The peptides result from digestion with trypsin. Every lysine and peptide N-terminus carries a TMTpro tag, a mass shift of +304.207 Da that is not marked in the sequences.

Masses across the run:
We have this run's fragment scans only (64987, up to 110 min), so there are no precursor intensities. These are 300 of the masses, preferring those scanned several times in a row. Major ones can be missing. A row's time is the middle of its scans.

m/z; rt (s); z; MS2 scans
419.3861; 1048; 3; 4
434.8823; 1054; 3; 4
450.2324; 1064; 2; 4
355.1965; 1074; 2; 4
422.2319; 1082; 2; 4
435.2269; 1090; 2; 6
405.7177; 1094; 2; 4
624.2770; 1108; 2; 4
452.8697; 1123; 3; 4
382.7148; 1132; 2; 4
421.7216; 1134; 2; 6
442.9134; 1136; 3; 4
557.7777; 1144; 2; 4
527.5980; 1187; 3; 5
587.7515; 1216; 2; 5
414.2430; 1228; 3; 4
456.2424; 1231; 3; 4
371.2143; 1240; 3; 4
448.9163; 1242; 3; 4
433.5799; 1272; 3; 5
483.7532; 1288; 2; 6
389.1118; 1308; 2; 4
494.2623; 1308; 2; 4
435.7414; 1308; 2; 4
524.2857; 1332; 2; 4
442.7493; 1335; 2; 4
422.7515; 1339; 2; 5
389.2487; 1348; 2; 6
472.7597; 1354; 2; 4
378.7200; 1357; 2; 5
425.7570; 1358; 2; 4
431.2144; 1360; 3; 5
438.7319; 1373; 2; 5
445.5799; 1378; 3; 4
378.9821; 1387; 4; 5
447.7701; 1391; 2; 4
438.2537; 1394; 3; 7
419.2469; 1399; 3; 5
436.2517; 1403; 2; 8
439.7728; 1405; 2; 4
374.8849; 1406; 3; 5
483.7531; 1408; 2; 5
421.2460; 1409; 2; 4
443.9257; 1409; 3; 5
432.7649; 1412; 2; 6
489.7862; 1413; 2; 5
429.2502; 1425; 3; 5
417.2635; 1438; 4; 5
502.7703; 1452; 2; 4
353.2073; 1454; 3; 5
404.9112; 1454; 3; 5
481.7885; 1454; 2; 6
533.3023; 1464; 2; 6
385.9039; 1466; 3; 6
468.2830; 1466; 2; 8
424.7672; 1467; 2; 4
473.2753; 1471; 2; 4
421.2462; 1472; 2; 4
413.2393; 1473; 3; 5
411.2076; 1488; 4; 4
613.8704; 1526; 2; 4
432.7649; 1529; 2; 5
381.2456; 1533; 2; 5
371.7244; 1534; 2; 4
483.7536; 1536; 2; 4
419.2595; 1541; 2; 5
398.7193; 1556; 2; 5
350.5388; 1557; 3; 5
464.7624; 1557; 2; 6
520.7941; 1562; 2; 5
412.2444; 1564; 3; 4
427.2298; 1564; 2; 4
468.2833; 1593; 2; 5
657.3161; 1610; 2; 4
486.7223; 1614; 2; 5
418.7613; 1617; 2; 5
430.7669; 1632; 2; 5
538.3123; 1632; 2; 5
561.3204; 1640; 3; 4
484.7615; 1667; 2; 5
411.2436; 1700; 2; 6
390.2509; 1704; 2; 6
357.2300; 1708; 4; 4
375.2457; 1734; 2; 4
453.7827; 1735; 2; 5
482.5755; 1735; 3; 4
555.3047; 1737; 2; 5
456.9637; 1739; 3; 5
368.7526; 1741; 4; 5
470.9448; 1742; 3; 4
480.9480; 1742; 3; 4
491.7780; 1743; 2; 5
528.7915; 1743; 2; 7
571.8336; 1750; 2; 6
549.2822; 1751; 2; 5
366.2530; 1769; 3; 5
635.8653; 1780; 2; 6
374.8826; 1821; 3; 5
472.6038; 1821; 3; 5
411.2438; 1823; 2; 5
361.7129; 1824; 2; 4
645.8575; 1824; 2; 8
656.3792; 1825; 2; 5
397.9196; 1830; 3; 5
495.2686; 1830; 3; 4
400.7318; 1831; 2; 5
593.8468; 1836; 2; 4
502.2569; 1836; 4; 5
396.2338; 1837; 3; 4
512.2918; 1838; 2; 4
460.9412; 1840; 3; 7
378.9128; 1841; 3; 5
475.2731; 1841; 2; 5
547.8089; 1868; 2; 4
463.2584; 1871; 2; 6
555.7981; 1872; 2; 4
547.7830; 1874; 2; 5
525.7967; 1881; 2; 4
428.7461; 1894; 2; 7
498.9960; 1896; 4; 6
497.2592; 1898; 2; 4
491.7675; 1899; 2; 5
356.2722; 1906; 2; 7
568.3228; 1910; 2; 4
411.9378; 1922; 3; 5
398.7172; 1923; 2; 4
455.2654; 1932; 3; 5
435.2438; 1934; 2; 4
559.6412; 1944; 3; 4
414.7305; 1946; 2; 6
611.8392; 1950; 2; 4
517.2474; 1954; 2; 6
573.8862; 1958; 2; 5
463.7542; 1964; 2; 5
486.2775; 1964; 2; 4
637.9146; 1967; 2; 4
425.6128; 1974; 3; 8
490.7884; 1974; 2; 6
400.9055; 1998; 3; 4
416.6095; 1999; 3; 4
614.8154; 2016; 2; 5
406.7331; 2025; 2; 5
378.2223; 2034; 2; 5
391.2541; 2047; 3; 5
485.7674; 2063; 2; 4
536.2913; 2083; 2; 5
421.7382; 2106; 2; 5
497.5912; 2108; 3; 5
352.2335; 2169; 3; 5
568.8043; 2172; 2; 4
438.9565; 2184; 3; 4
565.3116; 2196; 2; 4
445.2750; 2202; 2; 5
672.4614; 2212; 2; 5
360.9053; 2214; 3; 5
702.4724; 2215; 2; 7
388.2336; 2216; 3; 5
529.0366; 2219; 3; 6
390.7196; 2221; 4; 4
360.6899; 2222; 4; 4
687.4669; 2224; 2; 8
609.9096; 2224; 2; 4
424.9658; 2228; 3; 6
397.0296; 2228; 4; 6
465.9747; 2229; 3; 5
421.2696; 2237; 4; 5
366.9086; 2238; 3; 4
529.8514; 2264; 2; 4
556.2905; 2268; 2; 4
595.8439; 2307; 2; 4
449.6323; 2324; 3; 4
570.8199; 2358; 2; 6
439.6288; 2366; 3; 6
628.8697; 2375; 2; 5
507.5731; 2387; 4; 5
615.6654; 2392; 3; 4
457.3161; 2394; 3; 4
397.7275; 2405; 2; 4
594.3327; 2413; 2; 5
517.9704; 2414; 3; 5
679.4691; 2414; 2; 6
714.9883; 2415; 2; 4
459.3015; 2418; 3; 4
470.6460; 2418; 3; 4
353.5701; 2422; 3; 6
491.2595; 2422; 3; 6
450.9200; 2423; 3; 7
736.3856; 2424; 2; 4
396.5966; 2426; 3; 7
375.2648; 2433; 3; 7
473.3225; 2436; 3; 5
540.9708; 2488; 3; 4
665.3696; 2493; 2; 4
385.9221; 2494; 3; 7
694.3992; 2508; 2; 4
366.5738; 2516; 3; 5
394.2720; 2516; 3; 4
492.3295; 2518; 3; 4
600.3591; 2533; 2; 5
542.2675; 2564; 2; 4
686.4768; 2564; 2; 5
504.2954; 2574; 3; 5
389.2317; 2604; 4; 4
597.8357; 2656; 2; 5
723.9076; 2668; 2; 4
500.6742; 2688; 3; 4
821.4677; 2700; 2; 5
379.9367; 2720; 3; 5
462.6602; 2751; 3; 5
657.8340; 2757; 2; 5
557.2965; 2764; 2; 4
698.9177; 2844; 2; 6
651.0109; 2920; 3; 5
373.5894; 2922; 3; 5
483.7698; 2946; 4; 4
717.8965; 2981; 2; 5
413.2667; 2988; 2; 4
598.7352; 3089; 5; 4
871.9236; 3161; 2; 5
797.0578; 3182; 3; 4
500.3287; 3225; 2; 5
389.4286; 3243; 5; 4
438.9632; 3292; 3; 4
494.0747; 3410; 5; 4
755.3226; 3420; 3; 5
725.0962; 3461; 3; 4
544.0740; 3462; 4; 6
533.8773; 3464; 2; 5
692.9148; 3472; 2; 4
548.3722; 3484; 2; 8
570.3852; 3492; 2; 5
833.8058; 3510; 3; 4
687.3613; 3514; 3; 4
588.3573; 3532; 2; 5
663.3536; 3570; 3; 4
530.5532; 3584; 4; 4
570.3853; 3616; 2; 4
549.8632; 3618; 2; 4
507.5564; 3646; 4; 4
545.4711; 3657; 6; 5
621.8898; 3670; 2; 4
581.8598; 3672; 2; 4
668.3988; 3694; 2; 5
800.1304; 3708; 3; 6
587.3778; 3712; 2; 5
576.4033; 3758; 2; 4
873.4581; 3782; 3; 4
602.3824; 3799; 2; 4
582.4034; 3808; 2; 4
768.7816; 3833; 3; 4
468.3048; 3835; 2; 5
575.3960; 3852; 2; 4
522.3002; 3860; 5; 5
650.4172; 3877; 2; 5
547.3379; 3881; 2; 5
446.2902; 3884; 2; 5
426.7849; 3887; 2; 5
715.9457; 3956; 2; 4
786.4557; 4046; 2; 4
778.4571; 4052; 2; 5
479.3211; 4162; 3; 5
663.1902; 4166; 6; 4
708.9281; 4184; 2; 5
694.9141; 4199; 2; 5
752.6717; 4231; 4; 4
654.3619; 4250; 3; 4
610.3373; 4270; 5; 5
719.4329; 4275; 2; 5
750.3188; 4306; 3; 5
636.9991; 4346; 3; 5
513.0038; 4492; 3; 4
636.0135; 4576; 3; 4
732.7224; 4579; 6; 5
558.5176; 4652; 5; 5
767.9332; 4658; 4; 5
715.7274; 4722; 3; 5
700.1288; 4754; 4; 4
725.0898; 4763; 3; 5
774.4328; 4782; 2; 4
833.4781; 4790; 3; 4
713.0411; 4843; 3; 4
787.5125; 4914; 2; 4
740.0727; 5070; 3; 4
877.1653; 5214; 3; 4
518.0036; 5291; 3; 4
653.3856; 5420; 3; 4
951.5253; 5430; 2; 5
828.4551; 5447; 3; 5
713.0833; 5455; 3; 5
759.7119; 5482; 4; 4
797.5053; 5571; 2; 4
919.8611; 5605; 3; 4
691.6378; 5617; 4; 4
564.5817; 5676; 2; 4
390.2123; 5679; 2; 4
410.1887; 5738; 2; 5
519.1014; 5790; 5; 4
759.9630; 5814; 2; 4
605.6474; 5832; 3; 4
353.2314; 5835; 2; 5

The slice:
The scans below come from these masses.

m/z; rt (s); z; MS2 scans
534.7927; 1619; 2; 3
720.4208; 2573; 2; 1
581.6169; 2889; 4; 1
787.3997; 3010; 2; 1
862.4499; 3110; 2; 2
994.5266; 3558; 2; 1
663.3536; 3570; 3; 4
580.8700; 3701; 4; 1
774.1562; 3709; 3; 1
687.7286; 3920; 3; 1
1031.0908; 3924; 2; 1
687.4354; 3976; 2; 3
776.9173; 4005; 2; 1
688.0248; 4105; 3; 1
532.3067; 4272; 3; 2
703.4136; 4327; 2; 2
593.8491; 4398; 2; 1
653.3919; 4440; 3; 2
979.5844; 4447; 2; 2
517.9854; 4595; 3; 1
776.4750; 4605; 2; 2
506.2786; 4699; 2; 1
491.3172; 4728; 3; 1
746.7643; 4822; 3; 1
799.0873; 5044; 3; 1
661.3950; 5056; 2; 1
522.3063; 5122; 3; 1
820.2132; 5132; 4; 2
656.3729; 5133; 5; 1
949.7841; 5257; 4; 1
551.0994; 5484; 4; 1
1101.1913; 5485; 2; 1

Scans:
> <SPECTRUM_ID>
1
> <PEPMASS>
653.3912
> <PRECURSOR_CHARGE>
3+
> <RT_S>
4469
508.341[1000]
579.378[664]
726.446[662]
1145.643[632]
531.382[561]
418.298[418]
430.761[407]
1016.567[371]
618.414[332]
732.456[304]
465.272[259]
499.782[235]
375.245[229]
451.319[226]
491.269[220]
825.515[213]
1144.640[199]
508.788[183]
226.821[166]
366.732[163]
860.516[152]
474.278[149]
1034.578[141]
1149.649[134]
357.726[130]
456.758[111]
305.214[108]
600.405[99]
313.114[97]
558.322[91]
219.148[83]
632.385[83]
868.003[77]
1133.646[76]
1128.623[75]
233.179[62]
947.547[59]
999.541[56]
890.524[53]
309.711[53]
Shortlist:
* ILSNQSSVVFAGK	0.99
Assignments:
305.21: whole tag
418.30: b1
451.32: y1
508.34: y2
531.38: b2
579.38: y3
600.41: b3-H2O
618.41: b3
726.45: y4
732.46: b4
825.52: y5
860.52: b5
947.55: b6
1016.57: b7-H2O
1034.58: b7
1133.65: b8

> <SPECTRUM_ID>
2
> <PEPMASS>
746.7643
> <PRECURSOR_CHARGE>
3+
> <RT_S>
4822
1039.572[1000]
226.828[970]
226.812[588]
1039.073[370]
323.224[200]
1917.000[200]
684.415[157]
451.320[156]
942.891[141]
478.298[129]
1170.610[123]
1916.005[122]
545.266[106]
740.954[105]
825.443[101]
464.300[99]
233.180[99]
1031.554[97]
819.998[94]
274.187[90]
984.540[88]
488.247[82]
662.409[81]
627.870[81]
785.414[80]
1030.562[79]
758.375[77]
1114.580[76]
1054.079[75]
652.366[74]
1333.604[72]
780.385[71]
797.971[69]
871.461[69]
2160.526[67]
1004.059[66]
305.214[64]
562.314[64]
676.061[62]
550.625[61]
Shortlist:
* KSMIGQ[Deamidated]LLNVGPSER	0.95
Assignments:
305.21: whole tag
478.30: b3 2+
488.25: y4
545.27: y5
627.87: b6 2+
684.42: b7 2+
740.95: b8 2+
758.38: y7
797.97: b9 2+
871.46: y8
984.54: y9
1170.61: y11

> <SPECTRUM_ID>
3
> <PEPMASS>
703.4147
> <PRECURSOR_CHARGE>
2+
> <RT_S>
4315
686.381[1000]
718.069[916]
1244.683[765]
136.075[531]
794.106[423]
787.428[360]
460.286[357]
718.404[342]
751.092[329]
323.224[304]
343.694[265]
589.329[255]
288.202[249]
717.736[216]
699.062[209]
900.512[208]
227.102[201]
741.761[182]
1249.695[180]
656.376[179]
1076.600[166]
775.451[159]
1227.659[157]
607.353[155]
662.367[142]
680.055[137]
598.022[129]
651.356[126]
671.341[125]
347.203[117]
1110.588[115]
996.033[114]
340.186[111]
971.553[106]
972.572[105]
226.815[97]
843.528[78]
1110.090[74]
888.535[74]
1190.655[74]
Shortlist:
* EEVLLTEIR	0.90
Assignments:
288.20: y2
662.37: b3
775.45: b4
843.53: y7
888.54: b5
972.57: y8

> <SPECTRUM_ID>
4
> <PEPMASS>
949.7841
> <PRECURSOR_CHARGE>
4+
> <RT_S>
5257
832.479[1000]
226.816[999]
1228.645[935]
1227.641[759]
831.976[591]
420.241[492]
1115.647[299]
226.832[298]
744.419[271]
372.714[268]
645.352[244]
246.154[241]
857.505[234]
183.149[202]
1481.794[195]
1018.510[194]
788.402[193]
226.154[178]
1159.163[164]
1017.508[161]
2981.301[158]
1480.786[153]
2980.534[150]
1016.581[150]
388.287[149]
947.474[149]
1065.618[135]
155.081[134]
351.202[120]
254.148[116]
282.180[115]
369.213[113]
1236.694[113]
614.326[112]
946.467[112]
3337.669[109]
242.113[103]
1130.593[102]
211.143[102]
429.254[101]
Shortlist:
* DPQVLMNQKPGTLVVSPGVPLASAWIQDAR	0.90
Assignments:
242.11: int. SPG
246.15: y2
254.15: int. PGV
282.18: int. PLA
351.20: int. PGVP
369.21: int. PGTL
420.24: b1
614.33: y11 2+
645.35: b3
744.42: b4
788.40: y6
831.98: b9 2+
832.48: b9 2+ 13C
857.51: b5
946.47: y8
1017.51: y9
1018.51: y9 13C
1065.62: b14 2+
1130.59: y10
1227.64: y11
1228.65: y11 13C
1480.79: y14
1481.79: y14 13C

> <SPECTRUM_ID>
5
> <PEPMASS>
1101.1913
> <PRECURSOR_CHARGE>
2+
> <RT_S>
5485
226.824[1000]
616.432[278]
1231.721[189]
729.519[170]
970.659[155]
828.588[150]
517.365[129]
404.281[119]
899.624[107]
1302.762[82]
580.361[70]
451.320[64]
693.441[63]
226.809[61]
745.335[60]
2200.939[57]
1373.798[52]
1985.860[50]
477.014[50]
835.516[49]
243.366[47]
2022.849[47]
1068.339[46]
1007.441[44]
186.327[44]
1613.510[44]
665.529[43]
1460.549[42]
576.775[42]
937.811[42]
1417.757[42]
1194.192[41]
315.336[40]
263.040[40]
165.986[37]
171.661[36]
Shortlist:
* VLVLVAAPEGIAALEK	0.99
Assignments:
404.28: b1
451.32: y1
517.37: b2
580.36: y2
616.43: b3
693.44: y3
729.52: b4
828.59: b5
835.52: y5
899.62: b6
970.66: b7
1231.72: y9
1302.76: y10
1373.80: y11

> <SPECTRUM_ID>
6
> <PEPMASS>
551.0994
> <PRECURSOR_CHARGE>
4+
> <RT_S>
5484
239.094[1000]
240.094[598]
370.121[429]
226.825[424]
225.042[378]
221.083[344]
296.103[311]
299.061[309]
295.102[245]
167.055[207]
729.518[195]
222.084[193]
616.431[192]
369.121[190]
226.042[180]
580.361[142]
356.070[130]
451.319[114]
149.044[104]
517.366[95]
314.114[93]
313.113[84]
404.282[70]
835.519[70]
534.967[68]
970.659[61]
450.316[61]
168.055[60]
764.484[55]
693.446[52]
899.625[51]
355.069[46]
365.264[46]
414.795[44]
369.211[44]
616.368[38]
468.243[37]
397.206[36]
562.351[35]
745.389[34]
The same neutral mass as scan 5, at another charge and at about the same time. The peaks in common include that scan's b3, b4, b6, b7, y1, y2, y3 and y5.
Shortlist:
* VLVLVAAPEGIAALEK	0.99
Assignments:
404.28: b1
451.32: y1
517.37: b2
562.35: y2-H2O
580.36: y2
616.37: y9 2+
616.43: b3
693.45: y3
729.52: b4
764.48: y4
835.52: y5
899.63: b6
970.66: b7

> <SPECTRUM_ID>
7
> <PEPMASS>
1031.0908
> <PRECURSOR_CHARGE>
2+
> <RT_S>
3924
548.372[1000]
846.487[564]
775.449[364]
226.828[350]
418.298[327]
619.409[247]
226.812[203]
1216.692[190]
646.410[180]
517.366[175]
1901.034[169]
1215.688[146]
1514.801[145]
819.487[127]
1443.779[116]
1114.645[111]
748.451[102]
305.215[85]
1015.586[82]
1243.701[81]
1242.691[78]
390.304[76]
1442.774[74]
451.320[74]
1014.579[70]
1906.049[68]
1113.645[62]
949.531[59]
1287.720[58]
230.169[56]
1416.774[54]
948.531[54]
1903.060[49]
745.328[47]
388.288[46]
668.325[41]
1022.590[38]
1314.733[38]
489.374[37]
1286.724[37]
Shortlist:
* LVEEAPAVEAEAPK	0.99
Assignments:
305.22: whole tag
390.30: a1
418.30: b1
451.32: y1
489.37: a2
517.37: b2
548.37: y2
619.41: y3
646.41: b3
748.45: y4
775.45: b4
819.49: y5
846.49: b5
948.53: y6
949.53: y6 13C
1014.58: b7
1015.59: b7 13C
1113.65: b8
1215.69: y9
1216.69: y9 13C
1242.69: b9
1243.70: b9 13C
1286.72: y10
1287.72: y10 13C
1442.77: b11
1443.78: b11 13C

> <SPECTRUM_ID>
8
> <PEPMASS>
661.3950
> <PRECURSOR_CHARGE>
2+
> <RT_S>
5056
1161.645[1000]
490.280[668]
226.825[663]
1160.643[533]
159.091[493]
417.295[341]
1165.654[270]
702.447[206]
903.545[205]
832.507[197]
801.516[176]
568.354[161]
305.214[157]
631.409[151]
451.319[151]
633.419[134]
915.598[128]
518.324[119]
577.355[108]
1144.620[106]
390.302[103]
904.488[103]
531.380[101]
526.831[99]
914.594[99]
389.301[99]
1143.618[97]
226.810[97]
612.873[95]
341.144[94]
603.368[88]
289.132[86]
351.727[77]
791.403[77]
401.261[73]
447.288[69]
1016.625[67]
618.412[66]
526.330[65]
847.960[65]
Shortlist:
* LLSVDALMR	0.99
Assignments:
289.13: y2-NH3
305.21: whole tag
390.30: a1
490.28: y4
531.38: b2
618.41: b3
791.40: y7
832.51: b5
903.55: b6
904.49: y8
1016.63: b7

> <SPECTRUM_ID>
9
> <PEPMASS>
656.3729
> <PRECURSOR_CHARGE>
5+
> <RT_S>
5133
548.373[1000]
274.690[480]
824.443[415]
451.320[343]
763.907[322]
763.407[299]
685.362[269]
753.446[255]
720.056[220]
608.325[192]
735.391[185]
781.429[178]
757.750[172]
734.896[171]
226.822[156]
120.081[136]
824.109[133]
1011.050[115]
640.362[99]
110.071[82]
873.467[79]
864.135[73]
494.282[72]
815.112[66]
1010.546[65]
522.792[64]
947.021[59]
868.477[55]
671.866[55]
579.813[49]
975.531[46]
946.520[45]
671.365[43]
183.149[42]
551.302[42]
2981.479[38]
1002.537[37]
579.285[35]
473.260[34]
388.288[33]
Shortlist:
* TFSIPHGGGGPGVGPIGVGAHLAEFLPK	0.99
Assignments:
110.07: imm H
120.08: imm F
274.69: y2 2+
451.32: y1
494.28: b6 2+
522.79: b7 2+
548.37: y2
551.30: b8 2+
579.81: b9 2+
608.33: b10 2+
640.36: b3
685.36: b12 2+
734.90: b13 2+
753.45: b4
763.41: b14 2+
763.91: b14 2+ 13C
824.11: b24 3+
868.48: b16 2+
946.52: b18 2+
947.02: b18 2+ 13C
1010.55: b20 2+
1011.05: b20 2+ 13C

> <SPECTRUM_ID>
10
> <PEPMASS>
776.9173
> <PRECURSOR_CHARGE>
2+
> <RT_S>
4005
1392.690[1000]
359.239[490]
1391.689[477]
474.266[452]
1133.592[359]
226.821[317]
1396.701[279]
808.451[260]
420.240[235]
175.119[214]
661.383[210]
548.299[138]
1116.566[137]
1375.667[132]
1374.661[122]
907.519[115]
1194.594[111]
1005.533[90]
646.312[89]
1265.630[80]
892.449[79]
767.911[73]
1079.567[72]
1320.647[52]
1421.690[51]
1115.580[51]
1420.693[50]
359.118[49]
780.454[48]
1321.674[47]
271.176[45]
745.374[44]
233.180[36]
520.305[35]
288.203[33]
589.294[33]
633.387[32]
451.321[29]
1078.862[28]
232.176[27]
Shortlist:
* DQLFVGDDAIR	0.99
Assignments:
175.12: y1
271.18: y2-NH3
288.20: y2
359.12: int. GDDA
359.24: y3
420.24: b1
474.27: y4
520.31: a2
548.30: b2
589.29: y5
633.39: a3
646.31: y6
661.38: b3
767.91: parent-H2O 2+
780.45: a4
808.45: b4
892.45: y8
907.52: b5
1005.53: y9
1079.57: b7
1115.58: y10-H2O
1116.57: y10-NH3
1133.59: y10
1194.59: b8
1265.63: b9

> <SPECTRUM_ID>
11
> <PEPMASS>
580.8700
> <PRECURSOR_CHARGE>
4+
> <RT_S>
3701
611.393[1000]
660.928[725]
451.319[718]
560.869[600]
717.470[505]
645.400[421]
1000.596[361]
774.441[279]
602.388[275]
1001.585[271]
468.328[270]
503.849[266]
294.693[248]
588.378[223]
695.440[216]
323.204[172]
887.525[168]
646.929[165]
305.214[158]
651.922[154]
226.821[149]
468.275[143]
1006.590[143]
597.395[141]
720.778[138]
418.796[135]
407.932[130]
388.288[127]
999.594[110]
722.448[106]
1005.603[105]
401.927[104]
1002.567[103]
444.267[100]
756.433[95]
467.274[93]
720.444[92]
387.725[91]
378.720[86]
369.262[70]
Shortlist:
* KVVANTVLLEGHK	0.99
Assignments:
294.69: y2 2+
305.21: whole tag
323.20: y3 2+
369.26: b1 2+
378.72: y4-H2O 2+
387.73: y4 2+
418.80: b2 2+
444.27: y5 2+
451.32: y1
468.33: b3 2+
503.85: b4 2+
560.87: b5 2+
588.38: y2
602.39: b6-H2O 2+
611.39: b6 2+
645.40: y3
651.92: b7-H2O 2+
660.93: b7 2+
717.47: b8 2+
756.43: y4-H2O
774.44: y4
887.53: y5

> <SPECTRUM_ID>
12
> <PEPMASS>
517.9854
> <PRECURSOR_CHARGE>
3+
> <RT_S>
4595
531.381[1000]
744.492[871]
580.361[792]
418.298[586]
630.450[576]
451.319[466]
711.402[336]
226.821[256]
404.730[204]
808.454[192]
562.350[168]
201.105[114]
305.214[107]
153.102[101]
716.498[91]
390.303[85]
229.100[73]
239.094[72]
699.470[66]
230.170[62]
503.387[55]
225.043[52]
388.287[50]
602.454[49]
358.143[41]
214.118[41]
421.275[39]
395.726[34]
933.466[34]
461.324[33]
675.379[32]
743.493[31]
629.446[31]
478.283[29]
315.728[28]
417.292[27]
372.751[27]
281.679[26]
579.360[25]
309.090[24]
Shortlist:
* LLVNPMEK	0.99
Assignments:
201.11: int. PM-CO
214.12: int. VN
229.10: int. PM
281.68: y2-H2O 2+
305.21: whole tag
358.14: int. PME
390.30: a1
395.73: y4-H2O 2+
404.73: y4 2+
418.30: b1
451.32: y1
503.39: a2
531.38: b2
562.35: y2-H2O
580.36: y2
602.45: a3
630.45: b3
711.40: y3
716.50: a4
744.49: b4
808.45: y4

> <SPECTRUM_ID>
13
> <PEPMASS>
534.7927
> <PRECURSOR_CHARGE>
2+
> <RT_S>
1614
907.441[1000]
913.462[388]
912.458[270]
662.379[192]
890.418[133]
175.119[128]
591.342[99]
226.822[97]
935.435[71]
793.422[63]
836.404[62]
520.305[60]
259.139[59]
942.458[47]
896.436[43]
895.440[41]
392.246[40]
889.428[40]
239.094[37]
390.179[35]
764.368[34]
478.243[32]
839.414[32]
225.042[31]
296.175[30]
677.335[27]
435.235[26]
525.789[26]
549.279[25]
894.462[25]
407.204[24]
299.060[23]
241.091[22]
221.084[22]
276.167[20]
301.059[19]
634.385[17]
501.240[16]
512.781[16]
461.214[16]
Shortlist:
* SQAAMTR	0.99
Assignments:
175.12: y1
259.14: y2-NH3
276.17: y2
390.18: y3-NH3
392.25: b1
407.20: y3
461.21: y4-NH3
478.24: y4
520.31: b2
525.79: parent-H2O 2+
549.28: y5
591.34: b3
634.39: a4
662.38: b4
677.34: y6
793.42: b5
894.46: b6

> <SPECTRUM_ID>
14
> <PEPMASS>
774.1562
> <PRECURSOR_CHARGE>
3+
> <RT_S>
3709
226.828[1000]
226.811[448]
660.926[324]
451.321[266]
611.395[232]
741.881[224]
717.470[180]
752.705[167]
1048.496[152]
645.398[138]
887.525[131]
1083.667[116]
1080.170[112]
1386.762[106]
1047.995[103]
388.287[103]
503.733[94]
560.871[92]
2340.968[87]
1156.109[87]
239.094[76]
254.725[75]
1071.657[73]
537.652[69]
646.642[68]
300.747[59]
The same neutral mass as scan 11, in a different charge state and at about the same time. Recurring here: scan 11's b5 2+, b6 2+, b7 2+, b8 2+, y1, y3 and y5.
Shortlist:
* KVVANTVLLEGHK	0.99
Assignments:
451.32: y1
560.87: b5 2+
611.40: b6 2+
645.40: y3
660.93: b7 2+
717.47: b8 2+
887.53: y5

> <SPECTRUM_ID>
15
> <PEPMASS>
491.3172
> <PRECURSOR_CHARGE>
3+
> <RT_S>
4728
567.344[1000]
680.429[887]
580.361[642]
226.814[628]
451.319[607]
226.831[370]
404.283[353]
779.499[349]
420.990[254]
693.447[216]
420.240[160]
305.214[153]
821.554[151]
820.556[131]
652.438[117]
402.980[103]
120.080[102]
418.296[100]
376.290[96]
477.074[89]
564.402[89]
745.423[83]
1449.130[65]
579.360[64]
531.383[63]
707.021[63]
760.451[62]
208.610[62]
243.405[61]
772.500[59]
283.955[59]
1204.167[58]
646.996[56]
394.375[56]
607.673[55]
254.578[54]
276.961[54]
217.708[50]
Shortlist:
* VYLVIEK	0.98
Assignments:
305.21: whole tag
376.29: a1
404.28: b1
451.32: y1
567.34: b2
580.36: y2
652.44: a3
680.43: b3
693.45: y3
779.50: b4

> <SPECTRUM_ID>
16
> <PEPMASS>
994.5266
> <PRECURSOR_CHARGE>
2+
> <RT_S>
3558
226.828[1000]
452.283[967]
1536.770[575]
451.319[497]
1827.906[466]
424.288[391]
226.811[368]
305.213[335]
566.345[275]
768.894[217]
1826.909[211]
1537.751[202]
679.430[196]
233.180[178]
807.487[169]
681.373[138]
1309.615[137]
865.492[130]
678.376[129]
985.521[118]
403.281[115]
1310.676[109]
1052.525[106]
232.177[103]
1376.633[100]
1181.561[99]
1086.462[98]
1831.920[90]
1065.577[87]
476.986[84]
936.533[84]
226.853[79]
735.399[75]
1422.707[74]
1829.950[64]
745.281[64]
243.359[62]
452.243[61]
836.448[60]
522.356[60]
Shortlist:
* FPEGTSEEQIDK	0.99
Assignments:
305.21: whole tag
424.29: a1
451.32: y1
452.28: b1
566.35: y2
678.38: b3
679.43: y3
735.40: b4
768.89: y11 2+
807.49: y4
836.45: b5
936.53: y5
985.52: parent-H2O 2+
1052.53: b7
1065.58: y6
1181.56: b8
1309.62: b9
1310.68: y9
1422.71: b10
1536.77: y11
1537.75: b11

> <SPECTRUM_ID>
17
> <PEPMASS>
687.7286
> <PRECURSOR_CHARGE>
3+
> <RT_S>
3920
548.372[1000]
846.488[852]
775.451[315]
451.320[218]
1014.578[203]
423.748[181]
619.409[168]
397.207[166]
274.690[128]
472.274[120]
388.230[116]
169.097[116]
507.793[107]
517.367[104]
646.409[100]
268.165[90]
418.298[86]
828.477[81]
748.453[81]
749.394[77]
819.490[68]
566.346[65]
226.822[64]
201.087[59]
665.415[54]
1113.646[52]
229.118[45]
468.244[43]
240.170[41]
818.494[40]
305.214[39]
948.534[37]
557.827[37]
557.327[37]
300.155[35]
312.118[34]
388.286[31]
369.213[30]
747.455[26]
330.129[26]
The same neutral mass as scan 7, at another charge and at about the same time. Shared peaks include that scan's b7, b8, y1, y2, y3, y4, y5 and y6.
Shortlist:
* LVEEAPAVEAEAPK	0.99
Assignments:
169.10: int. AP
201.09: int. EA
229.12: int. VE
268.17: int. PAV
274.69: y2 2+
300.16: int. AVE
305.21: whole tag
312.12: int. EEA-H2O
330.13: int. EEA
397.21: int. PAVE
418.30: b1
451.32: y1
468.24: int. PAVEA
517.37: b2
548.37: y2
619.41: y3
646.41: b3
747.46: a4
748.45: y4
775.45: b4
818.49: a5
819.49: y5
828.48: b5-H2O
846.49: b5
948.53: y6
1014.58: b7
1113.65: b8

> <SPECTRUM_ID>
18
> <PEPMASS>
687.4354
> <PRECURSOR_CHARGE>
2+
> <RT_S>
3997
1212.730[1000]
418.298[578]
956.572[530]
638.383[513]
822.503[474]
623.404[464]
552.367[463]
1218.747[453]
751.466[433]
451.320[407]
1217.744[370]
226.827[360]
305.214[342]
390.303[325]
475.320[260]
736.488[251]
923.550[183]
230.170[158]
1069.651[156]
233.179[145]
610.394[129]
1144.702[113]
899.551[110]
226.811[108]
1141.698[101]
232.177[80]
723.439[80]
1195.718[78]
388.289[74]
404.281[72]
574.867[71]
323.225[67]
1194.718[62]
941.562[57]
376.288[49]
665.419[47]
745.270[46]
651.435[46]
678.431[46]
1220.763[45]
Shortlist:
* IGYLATK	0.99
Assignments:
305.21: whole tag
390.30: a1
418.30: b1
451.32: y1
475.32: b2
552.37: y2
623.40: y3
638.38: b3
678.43: parent-H2O 2+
736.49: y4
751.47: b4
822.50: b5
899.55: y5
923.55: b6
956.57: y6

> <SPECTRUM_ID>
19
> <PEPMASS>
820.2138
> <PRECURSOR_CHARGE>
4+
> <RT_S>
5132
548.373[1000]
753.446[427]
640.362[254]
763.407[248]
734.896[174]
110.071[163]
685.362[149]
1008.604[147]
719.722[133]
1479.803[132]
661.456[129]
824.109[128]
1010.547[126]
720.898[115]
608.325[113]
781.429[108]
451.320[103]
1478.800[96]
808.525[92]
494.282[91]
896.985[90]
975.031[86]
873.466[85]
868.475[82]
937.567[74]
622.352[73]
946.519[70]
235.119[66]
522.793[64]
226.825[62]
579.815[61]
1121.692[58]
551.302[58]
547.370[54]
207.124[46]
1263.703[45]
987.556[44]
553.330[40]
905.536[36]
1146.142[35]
Same neutral mass as scan 9, in a different charge state and at about the same time. Recurring here: scan 9's b13 2+, b14 2+, b16 2+, b18 2+, b20 2+, b24 3+, y1 and y2.
Shortlist:
* TFSIPHGGGGPGVGPIGVGAHLAEFLPK	0.99
Assignments:
110.07: imm H
207.12: int. PH-CO
235.12: int. PH
451.32: y1
494.28: b6 2+
522.79: b7 2+
548.37: y2
551.30: b8 2+
553.33: b2
579.82: b9 2+
608.33: b10 2+
622.35: b3-H2O
640.36: b3
661.46: y3
685.36: b12 2+
719.72: b21 3+
734.90: b13 2+
753.45: b4
763.41: b14 2+
808.53: y4
824.11: b24 3+
868.48: b16 2+
896.99: b17 2+
905.54: y15 2+
937.57: y5
946.52: b18 2+
975.03: b19 2+
987.56: b6
1008.60: y6
1010.55: b20 2+
1121.69: y7
1146.14: y22 2+

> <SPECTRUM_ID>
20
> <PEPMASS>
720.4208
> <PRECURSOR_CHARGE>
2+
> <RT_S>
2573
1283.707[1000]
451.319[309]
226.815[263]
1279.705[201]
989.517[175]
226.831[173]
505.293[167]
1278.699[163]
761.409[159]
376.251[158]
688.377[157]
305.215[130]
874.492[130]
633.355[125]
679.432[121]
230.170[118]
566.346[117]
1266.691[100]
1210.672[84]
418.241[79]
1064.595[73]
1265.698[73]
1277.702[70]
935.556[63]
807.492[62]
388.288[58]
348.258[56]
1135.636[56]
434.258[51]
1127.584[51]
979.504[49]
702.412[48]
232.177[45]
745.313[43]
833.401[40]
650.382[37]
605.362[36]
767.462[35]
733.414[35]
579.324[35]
Shortlist:
* AEQQLDK	0.99
Assignments:
305.22: whole tag
348.26: a1
376.25: b1
451.32: y1
505.29: b2
566.35: y2
605.36: a3
633.36: b3
679.43: y3
733.41: a4
761.41: b4
807.49: y4
874.49: b5
935.56: y5
989.52: b6
1064.60: y6

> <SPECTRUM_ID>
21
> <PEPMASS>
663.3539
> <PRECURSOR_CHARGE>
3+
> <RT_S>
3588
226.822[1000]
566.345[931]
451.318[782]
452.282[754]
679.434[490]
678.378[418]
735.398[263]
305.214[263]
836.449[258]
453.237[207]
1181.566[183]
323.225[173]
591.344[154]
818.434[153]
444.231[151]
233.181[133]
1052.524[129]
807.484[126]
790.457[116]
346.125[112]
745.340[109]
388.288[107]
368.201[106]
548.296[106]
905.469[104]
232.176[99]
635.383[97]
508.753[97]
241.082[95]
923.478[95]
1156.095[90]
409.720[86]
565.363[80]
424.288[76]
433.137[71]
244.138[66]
Same neutral mass as scan 16, at another charge. The peaks in common include that scan's b4, b5, b7, b8, y1, y2, y3 and y4.
Shortlist:
* FPEGTSEEQIDK	0.99
Assignments:
305.21: whole tag
346.13: int. SEE
424.29: a1
451.32: y1
452.28: b1
566.35: y2
678.38: b3
679.43: y3
735.40: b4
790.46: y4-NH3
807.48: y4
818.43: b5-H2O
836.45: b5
905.47: b6-H2O
923.48: b6
1052.52: b7
1181.57: b8

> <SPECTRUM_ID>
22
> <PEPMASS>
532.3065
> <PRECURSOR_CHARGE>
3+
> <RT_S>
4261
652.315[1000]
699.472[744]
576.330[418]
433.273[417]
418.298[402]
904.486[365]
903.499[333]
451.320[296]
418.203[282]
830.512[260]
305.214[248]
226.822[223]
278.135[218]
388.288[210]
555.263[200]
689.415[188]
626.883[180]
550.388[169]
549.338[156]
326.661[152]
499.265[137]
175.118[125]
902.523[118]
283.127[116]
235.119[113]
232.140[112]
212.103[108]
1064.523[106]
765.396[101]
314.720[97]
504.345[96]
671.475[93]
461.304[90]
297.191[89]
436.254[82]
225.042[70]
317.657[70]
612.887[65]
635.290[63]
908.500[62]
Shortlist:
* LLPAMLPHGEGR	0.99
Assignments:
175.12: y1
232.14: y2
235.12: int. PH
278.14: y5 2+
305.21: whole tag
317.66: y6-H2O 2+
326.66: y6 2+
418.20: y4
418.30: b1
555.26: y5
635.29: y6-NH3
652.32: y6
671.48: a4
699.47: b4
765.40: y7
830.51: b5
1064.52: y10

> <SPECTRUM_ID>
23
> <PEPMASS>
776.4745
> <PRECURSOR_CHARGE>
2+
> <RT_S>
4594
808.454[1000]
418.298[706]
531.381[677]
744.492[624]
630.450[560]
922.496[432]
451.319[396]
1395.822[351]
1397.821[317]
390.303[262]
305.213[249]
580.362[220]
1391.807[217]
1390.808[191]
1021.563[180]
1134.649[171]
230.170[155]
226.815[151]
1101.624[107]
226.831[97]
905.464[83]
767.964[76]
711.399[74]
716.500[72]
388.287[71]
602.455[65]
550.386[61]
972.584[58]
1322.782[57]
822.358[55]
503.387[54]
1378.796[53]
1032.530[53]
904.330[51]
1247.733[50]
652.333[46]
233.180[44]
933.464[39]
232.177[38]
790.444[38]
The same neutral mass as scan 12, in a different charge state and at about the same time. Shared peaks include scan 12's b1, b2, b3, b4, y1, y2, y3 and y4.
Shortlist:
* LLVNPMEK	0.99
Assignments:
305.21: whole tag
390.30: a1
418.30: b1
451.32: y1
503.39: a2
531.38: b2
580.36: y2
602.46: a3
630.45: b3
711.40: y3
716.50: a4
744.49: b4
767.96: parent-NH3 2+
790.44: y4-H2O
808.45: y4
905.46: y5-NH3
922.50: y5
972.58: b6
1021.56: y6
1101.62: b7
1134.65: y7

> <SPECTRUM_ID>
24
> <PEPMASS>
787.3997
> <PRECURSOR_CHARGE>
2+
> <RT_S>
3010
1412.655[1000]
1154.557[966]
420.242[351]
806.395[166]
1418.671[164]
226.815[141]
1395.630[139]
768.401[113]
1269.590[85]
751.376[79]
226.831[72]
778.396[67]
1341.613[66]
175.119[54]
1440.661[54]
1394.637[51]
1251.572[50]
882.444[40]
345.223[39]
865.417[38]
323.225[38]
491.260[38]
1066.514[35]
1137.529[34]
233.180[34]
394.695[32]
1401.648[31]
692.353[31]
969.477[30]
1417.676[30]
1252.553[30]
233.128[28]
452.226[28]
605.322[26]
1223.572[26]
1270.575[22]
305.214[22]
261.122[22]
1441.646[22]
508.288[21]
Shortlist:
* N[Deamidated]GQSNPYYGLR	0.99
Assignments:
175.12: y1
233.13: int. PY-CO
261.12: int. PY
305.21: whole tag
345.22: y3
420.24: b1
491.26: y4-NH3
508.29: y4
605.32: b3
692.35: b4
751.38: y6-NH3
768.40: y6
778.40: parent-H2O 2+
806.40: b5
865.42: y7-NH3
882.44: y7
969.48: y8
1066.51: b7
1137.53: y10-NH3
1154.56: y10

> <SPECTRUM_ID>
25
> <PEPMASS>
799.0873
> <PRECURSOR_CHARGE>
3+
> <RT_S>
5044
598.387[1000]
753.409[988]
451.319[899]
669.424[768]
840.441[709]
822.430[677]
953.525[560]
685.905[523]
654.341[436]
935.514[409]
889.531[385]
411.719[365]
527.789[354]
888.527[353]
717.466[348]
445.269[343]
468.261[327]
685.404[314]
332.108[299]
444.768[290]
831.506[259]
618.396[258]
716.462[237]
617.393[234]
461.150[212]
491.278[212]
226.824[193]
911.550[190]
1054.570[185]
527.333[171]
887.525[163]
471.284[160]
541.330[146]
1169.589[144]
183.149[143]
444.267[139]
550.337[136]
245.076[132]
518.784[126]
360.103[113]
Shortlist:
* ADYVSITDDEALEAFK	0.99
Assignments:
245.08: int. DE
332.11: int. TDD
360.10: int. DDE
451.32: y1
461.15: int. TDDE
491.28: b2
598.39: y2
654.34: b3
669.42: y3
753.41: b4
822.43: b5-H2O
840.44: b5
911.55: y5
935.51: b6-H2O
953.53: b6
1054.57: b7
1169.59: b8

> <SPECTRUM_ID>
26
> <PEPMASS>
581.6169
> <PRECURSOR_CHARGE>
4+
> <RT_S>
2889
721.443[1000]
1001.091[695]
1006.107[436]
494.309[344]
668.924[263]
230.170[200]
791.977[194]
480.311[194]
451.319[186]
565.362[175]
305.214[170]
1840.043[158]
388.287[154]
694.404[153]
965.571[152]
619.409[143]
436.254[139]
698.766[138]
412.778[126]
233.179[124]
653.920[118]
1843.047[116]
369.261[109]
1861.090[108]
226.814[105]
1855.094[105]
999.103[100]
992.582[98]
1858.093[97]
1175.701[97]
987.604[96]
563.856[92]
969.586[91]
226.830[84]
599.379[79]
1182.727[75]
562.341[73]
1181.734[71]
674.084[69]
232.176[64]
Shortlist:
* KSYPIKENK	0.99
Assignments:
305.21: whole tag
369.26: b1 2+
412.78: b2 2+
451.32: y1
494.31: b3 2+
563.86: y4 2+
565.36: y2
599.38: b5 2+
668.92: y6 2+
694.40: y3
987.60: b3

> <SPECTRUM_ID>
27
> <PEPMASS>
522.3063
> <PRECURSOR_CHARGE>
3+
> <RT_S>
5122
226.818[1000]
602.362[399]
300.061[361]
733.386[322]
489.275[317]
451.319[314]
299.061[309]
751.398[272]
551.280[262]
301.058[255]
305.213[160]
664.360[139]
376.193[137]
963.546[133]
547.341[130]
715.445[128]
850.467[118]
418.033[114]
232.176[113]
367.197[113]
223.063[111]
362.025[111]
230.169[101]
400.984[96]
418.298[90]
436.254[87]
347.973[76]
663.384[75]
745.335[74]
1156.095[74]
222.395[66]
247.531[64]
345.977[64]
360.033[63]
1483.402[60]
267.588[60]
Shortlist:
* MDLSVIILSNR	0.99
Assignments:
305.21: whole tag
376.19: y3
436.25: b1
489.28: y4
551.28: b2
602.36: y5
664.36: b3
715.45: y6
733.39: b4-H2O
751.40: b4
850.47: b5
963.55: b6

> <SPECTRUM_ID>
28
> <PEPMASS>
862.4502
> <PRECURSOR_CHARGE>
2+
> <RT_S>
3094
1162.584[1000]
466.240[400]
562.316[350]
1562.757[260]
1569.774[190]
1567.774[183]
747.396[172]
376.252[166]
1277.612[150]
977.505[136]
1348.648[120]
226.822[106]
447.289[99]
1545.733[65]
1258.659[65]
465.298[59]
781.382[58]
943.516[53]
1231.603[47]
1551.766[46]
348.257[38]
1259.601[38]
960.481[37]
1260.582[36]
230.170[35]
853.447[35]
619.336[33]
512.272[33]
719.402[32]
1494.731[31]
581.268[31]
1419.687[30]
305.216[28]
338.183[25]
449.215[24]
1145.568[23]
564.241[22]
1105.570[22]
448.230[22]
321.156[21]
Shortlist:
* AAN[Deamidated]GQPVSLDQYR	0.99
Assignments:
305.22: whole tag
321.16: y2-NH3
338.18: y2
348.26: a1
376.25: b1
447.29: b2
448.23: y3-H2O
449.22: y3-NH3
466.24: y3
512.27: int. PVSLD
562.32: b3
564.24: y4-NH3
581.27: y4
619.34: b4
719.40: a5
747.40: b5
781.38: y6
853.45: parent-H2O 2+
943.52: b7
960.48: y8-NH3
977.51: y8
1105.57: y9
1145.57: y10-NH3
1162.58: y10
1258.66: b10
1259.60: y11-H2O
1260.58: y11-NH3
1277.61: y11
1348.65: y12

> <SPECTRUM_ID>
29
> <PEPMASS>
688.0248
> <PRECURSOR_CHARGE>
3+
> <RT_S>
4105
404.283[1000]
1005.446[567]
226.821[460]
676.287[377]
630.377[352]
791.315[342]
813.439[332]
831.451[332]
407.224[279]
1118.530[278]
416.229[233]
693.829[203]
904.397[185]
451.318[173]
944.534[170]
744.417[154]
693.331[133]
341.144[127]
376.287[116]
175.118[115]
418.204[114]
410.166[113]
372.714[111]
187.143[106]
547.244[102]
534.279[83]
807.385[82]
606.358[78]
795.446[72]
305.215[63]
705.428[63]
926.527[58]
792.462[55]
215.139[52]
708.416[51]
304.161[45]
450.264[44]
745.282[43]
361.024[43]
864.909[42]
Shortlist:
* VPENSLITLDEENER	0.99
Assignments:
175.12: y1
187.14: int. IT-CO
215.14: int. IT
304.16: y2
305.22: whole tag
341.14: int. PEN
376.29: a1
404.28: b1
418.20: y3
547.24: y4
630.38: b3
676.29: y5
744.42: b4
791.32: y6
813.44: b5-H2O
831.45: b5
904.40: y7
926.53: b6-H2O
944.53: b6
1005.45: y8
1118.53: y9

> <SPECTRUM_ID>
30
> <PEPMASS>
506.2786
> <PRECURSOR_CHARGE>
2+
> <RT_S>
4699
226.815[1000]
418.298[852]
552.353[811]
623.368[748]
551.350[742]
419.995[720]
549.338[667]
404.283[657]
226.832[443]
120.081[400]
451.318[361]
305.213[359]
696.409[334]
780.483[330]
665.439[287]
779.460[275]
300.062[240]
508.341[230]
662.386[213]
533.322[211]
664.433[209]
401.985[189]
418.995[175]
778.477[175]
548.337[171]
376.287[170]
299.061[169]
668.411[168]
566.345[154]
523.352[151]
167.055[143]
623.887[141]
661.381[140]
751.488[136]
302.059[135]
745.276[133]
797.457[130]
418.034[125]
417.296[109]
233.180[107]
Shortlist: not identified

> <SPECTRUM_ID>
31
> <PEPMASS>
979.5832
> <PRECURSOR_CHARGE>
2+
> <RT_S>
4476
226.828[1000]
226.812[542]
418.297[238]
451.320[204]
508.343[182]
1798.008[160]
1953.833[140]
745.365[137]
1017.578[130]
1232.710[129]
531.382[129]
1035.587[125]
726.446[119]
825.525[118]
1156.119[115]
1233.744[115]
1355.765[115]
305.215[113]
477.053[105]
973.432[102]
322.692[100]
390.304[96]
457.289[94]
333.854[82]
The same neutral mass as scan 1, in a different charge state and at about the same time. Recurring here: that scan's b1, b2, y1, y2, y4 and y5.
Shortlist:
* ILSNQSSVVFAGK	0.99
Assignments:
305.22: whole tag
390.30: a1
418.30: b1
451.32: y1
508.34: y2
531.38: b2
726.45: y4
825.53: y5
1232.71: b9

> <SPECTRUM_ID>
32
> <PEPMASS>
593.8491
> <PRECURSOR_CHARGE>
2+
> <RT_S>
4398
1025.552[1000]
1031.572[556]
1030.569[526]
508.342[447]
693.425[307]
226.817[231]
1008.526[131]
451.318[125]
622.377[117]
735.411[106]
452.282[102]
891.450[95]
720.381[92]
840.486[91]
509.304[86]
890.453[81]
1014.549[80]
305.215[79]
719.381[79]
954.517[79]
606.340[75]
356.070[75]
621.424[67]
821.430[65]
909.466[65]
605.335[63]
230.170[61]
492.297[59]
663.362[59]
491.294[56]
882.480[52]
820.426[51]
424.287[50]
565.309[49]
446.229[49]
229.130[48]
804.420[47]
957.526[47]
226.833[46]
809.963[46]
Shortlist:
* FGIAFTAR	0.99
Assignments:
229.13: y2-NH3
305.22: whole tag
424.29: a1
452.28: b1
491.29: b2-H2O
509.30: b2
565.31: y5
693.43: b4
735.41: y7
840.49: b5

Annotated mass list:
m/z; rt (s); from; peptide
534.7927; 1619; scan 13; SQAAMTR
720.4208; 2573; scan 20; AEQQLDK
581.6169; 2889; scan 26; KSYPIKENK
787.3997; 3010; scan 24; N[Deamidated]GQSNPYYGLR
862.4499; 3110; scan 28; AAN[Deamidated]GQPVSLDQYR
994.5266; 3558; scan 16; FPEGTSEEQIDK
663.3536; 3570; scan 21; FPEGTSEEQIDK
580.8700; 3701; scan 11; KVVANTVLLEGHK
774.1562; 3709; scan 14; KVVANTVLLEGHK
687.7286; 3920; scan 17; LVEEAPAVEAEAPK
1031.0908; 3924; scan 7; LVEEAPAVEAEAPK
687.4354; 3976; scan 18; IGYLATK
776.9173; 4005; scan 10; DQLFVGDDAIR
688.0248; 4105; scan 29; VPENSLITLDEENER
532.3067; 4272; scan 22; LLPAMLPHGEGR
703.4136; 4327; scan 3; EEVLLTEIR
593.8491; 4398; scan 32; FGIAFTAR
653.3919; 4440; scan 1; ILSNQSSVVFAGK
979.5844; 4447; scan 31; ILSNQSSVVFAGK
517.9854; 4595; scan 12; LLVNPMEK
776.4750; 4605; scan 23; LLVNPMEK
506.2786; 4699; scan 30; not assigned
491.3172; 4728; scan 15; VYLVIEK
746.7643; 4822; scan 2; KSMIGQ[Deamidated]LLNVGPSER
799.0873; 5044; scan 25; ADYVSITDDEALEAFK
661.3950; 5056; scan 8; LLSVDALMR
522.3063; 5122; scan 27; MDLSVIILSNR
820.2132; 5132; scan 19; TFSIPHGGGGPGVGPIGVGAHLAEFLPK
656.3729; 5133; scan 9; TFSIPHGGGGPGVGPIGVGAHLAEFLPK
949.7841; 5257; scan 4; DPQVLMNQKPGTLVVSPGVPLASAWIQDAR
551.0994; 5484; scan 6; VLVLVAAPEGIAALEK
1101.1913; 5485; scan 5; VLVLVAAPEGIAALEK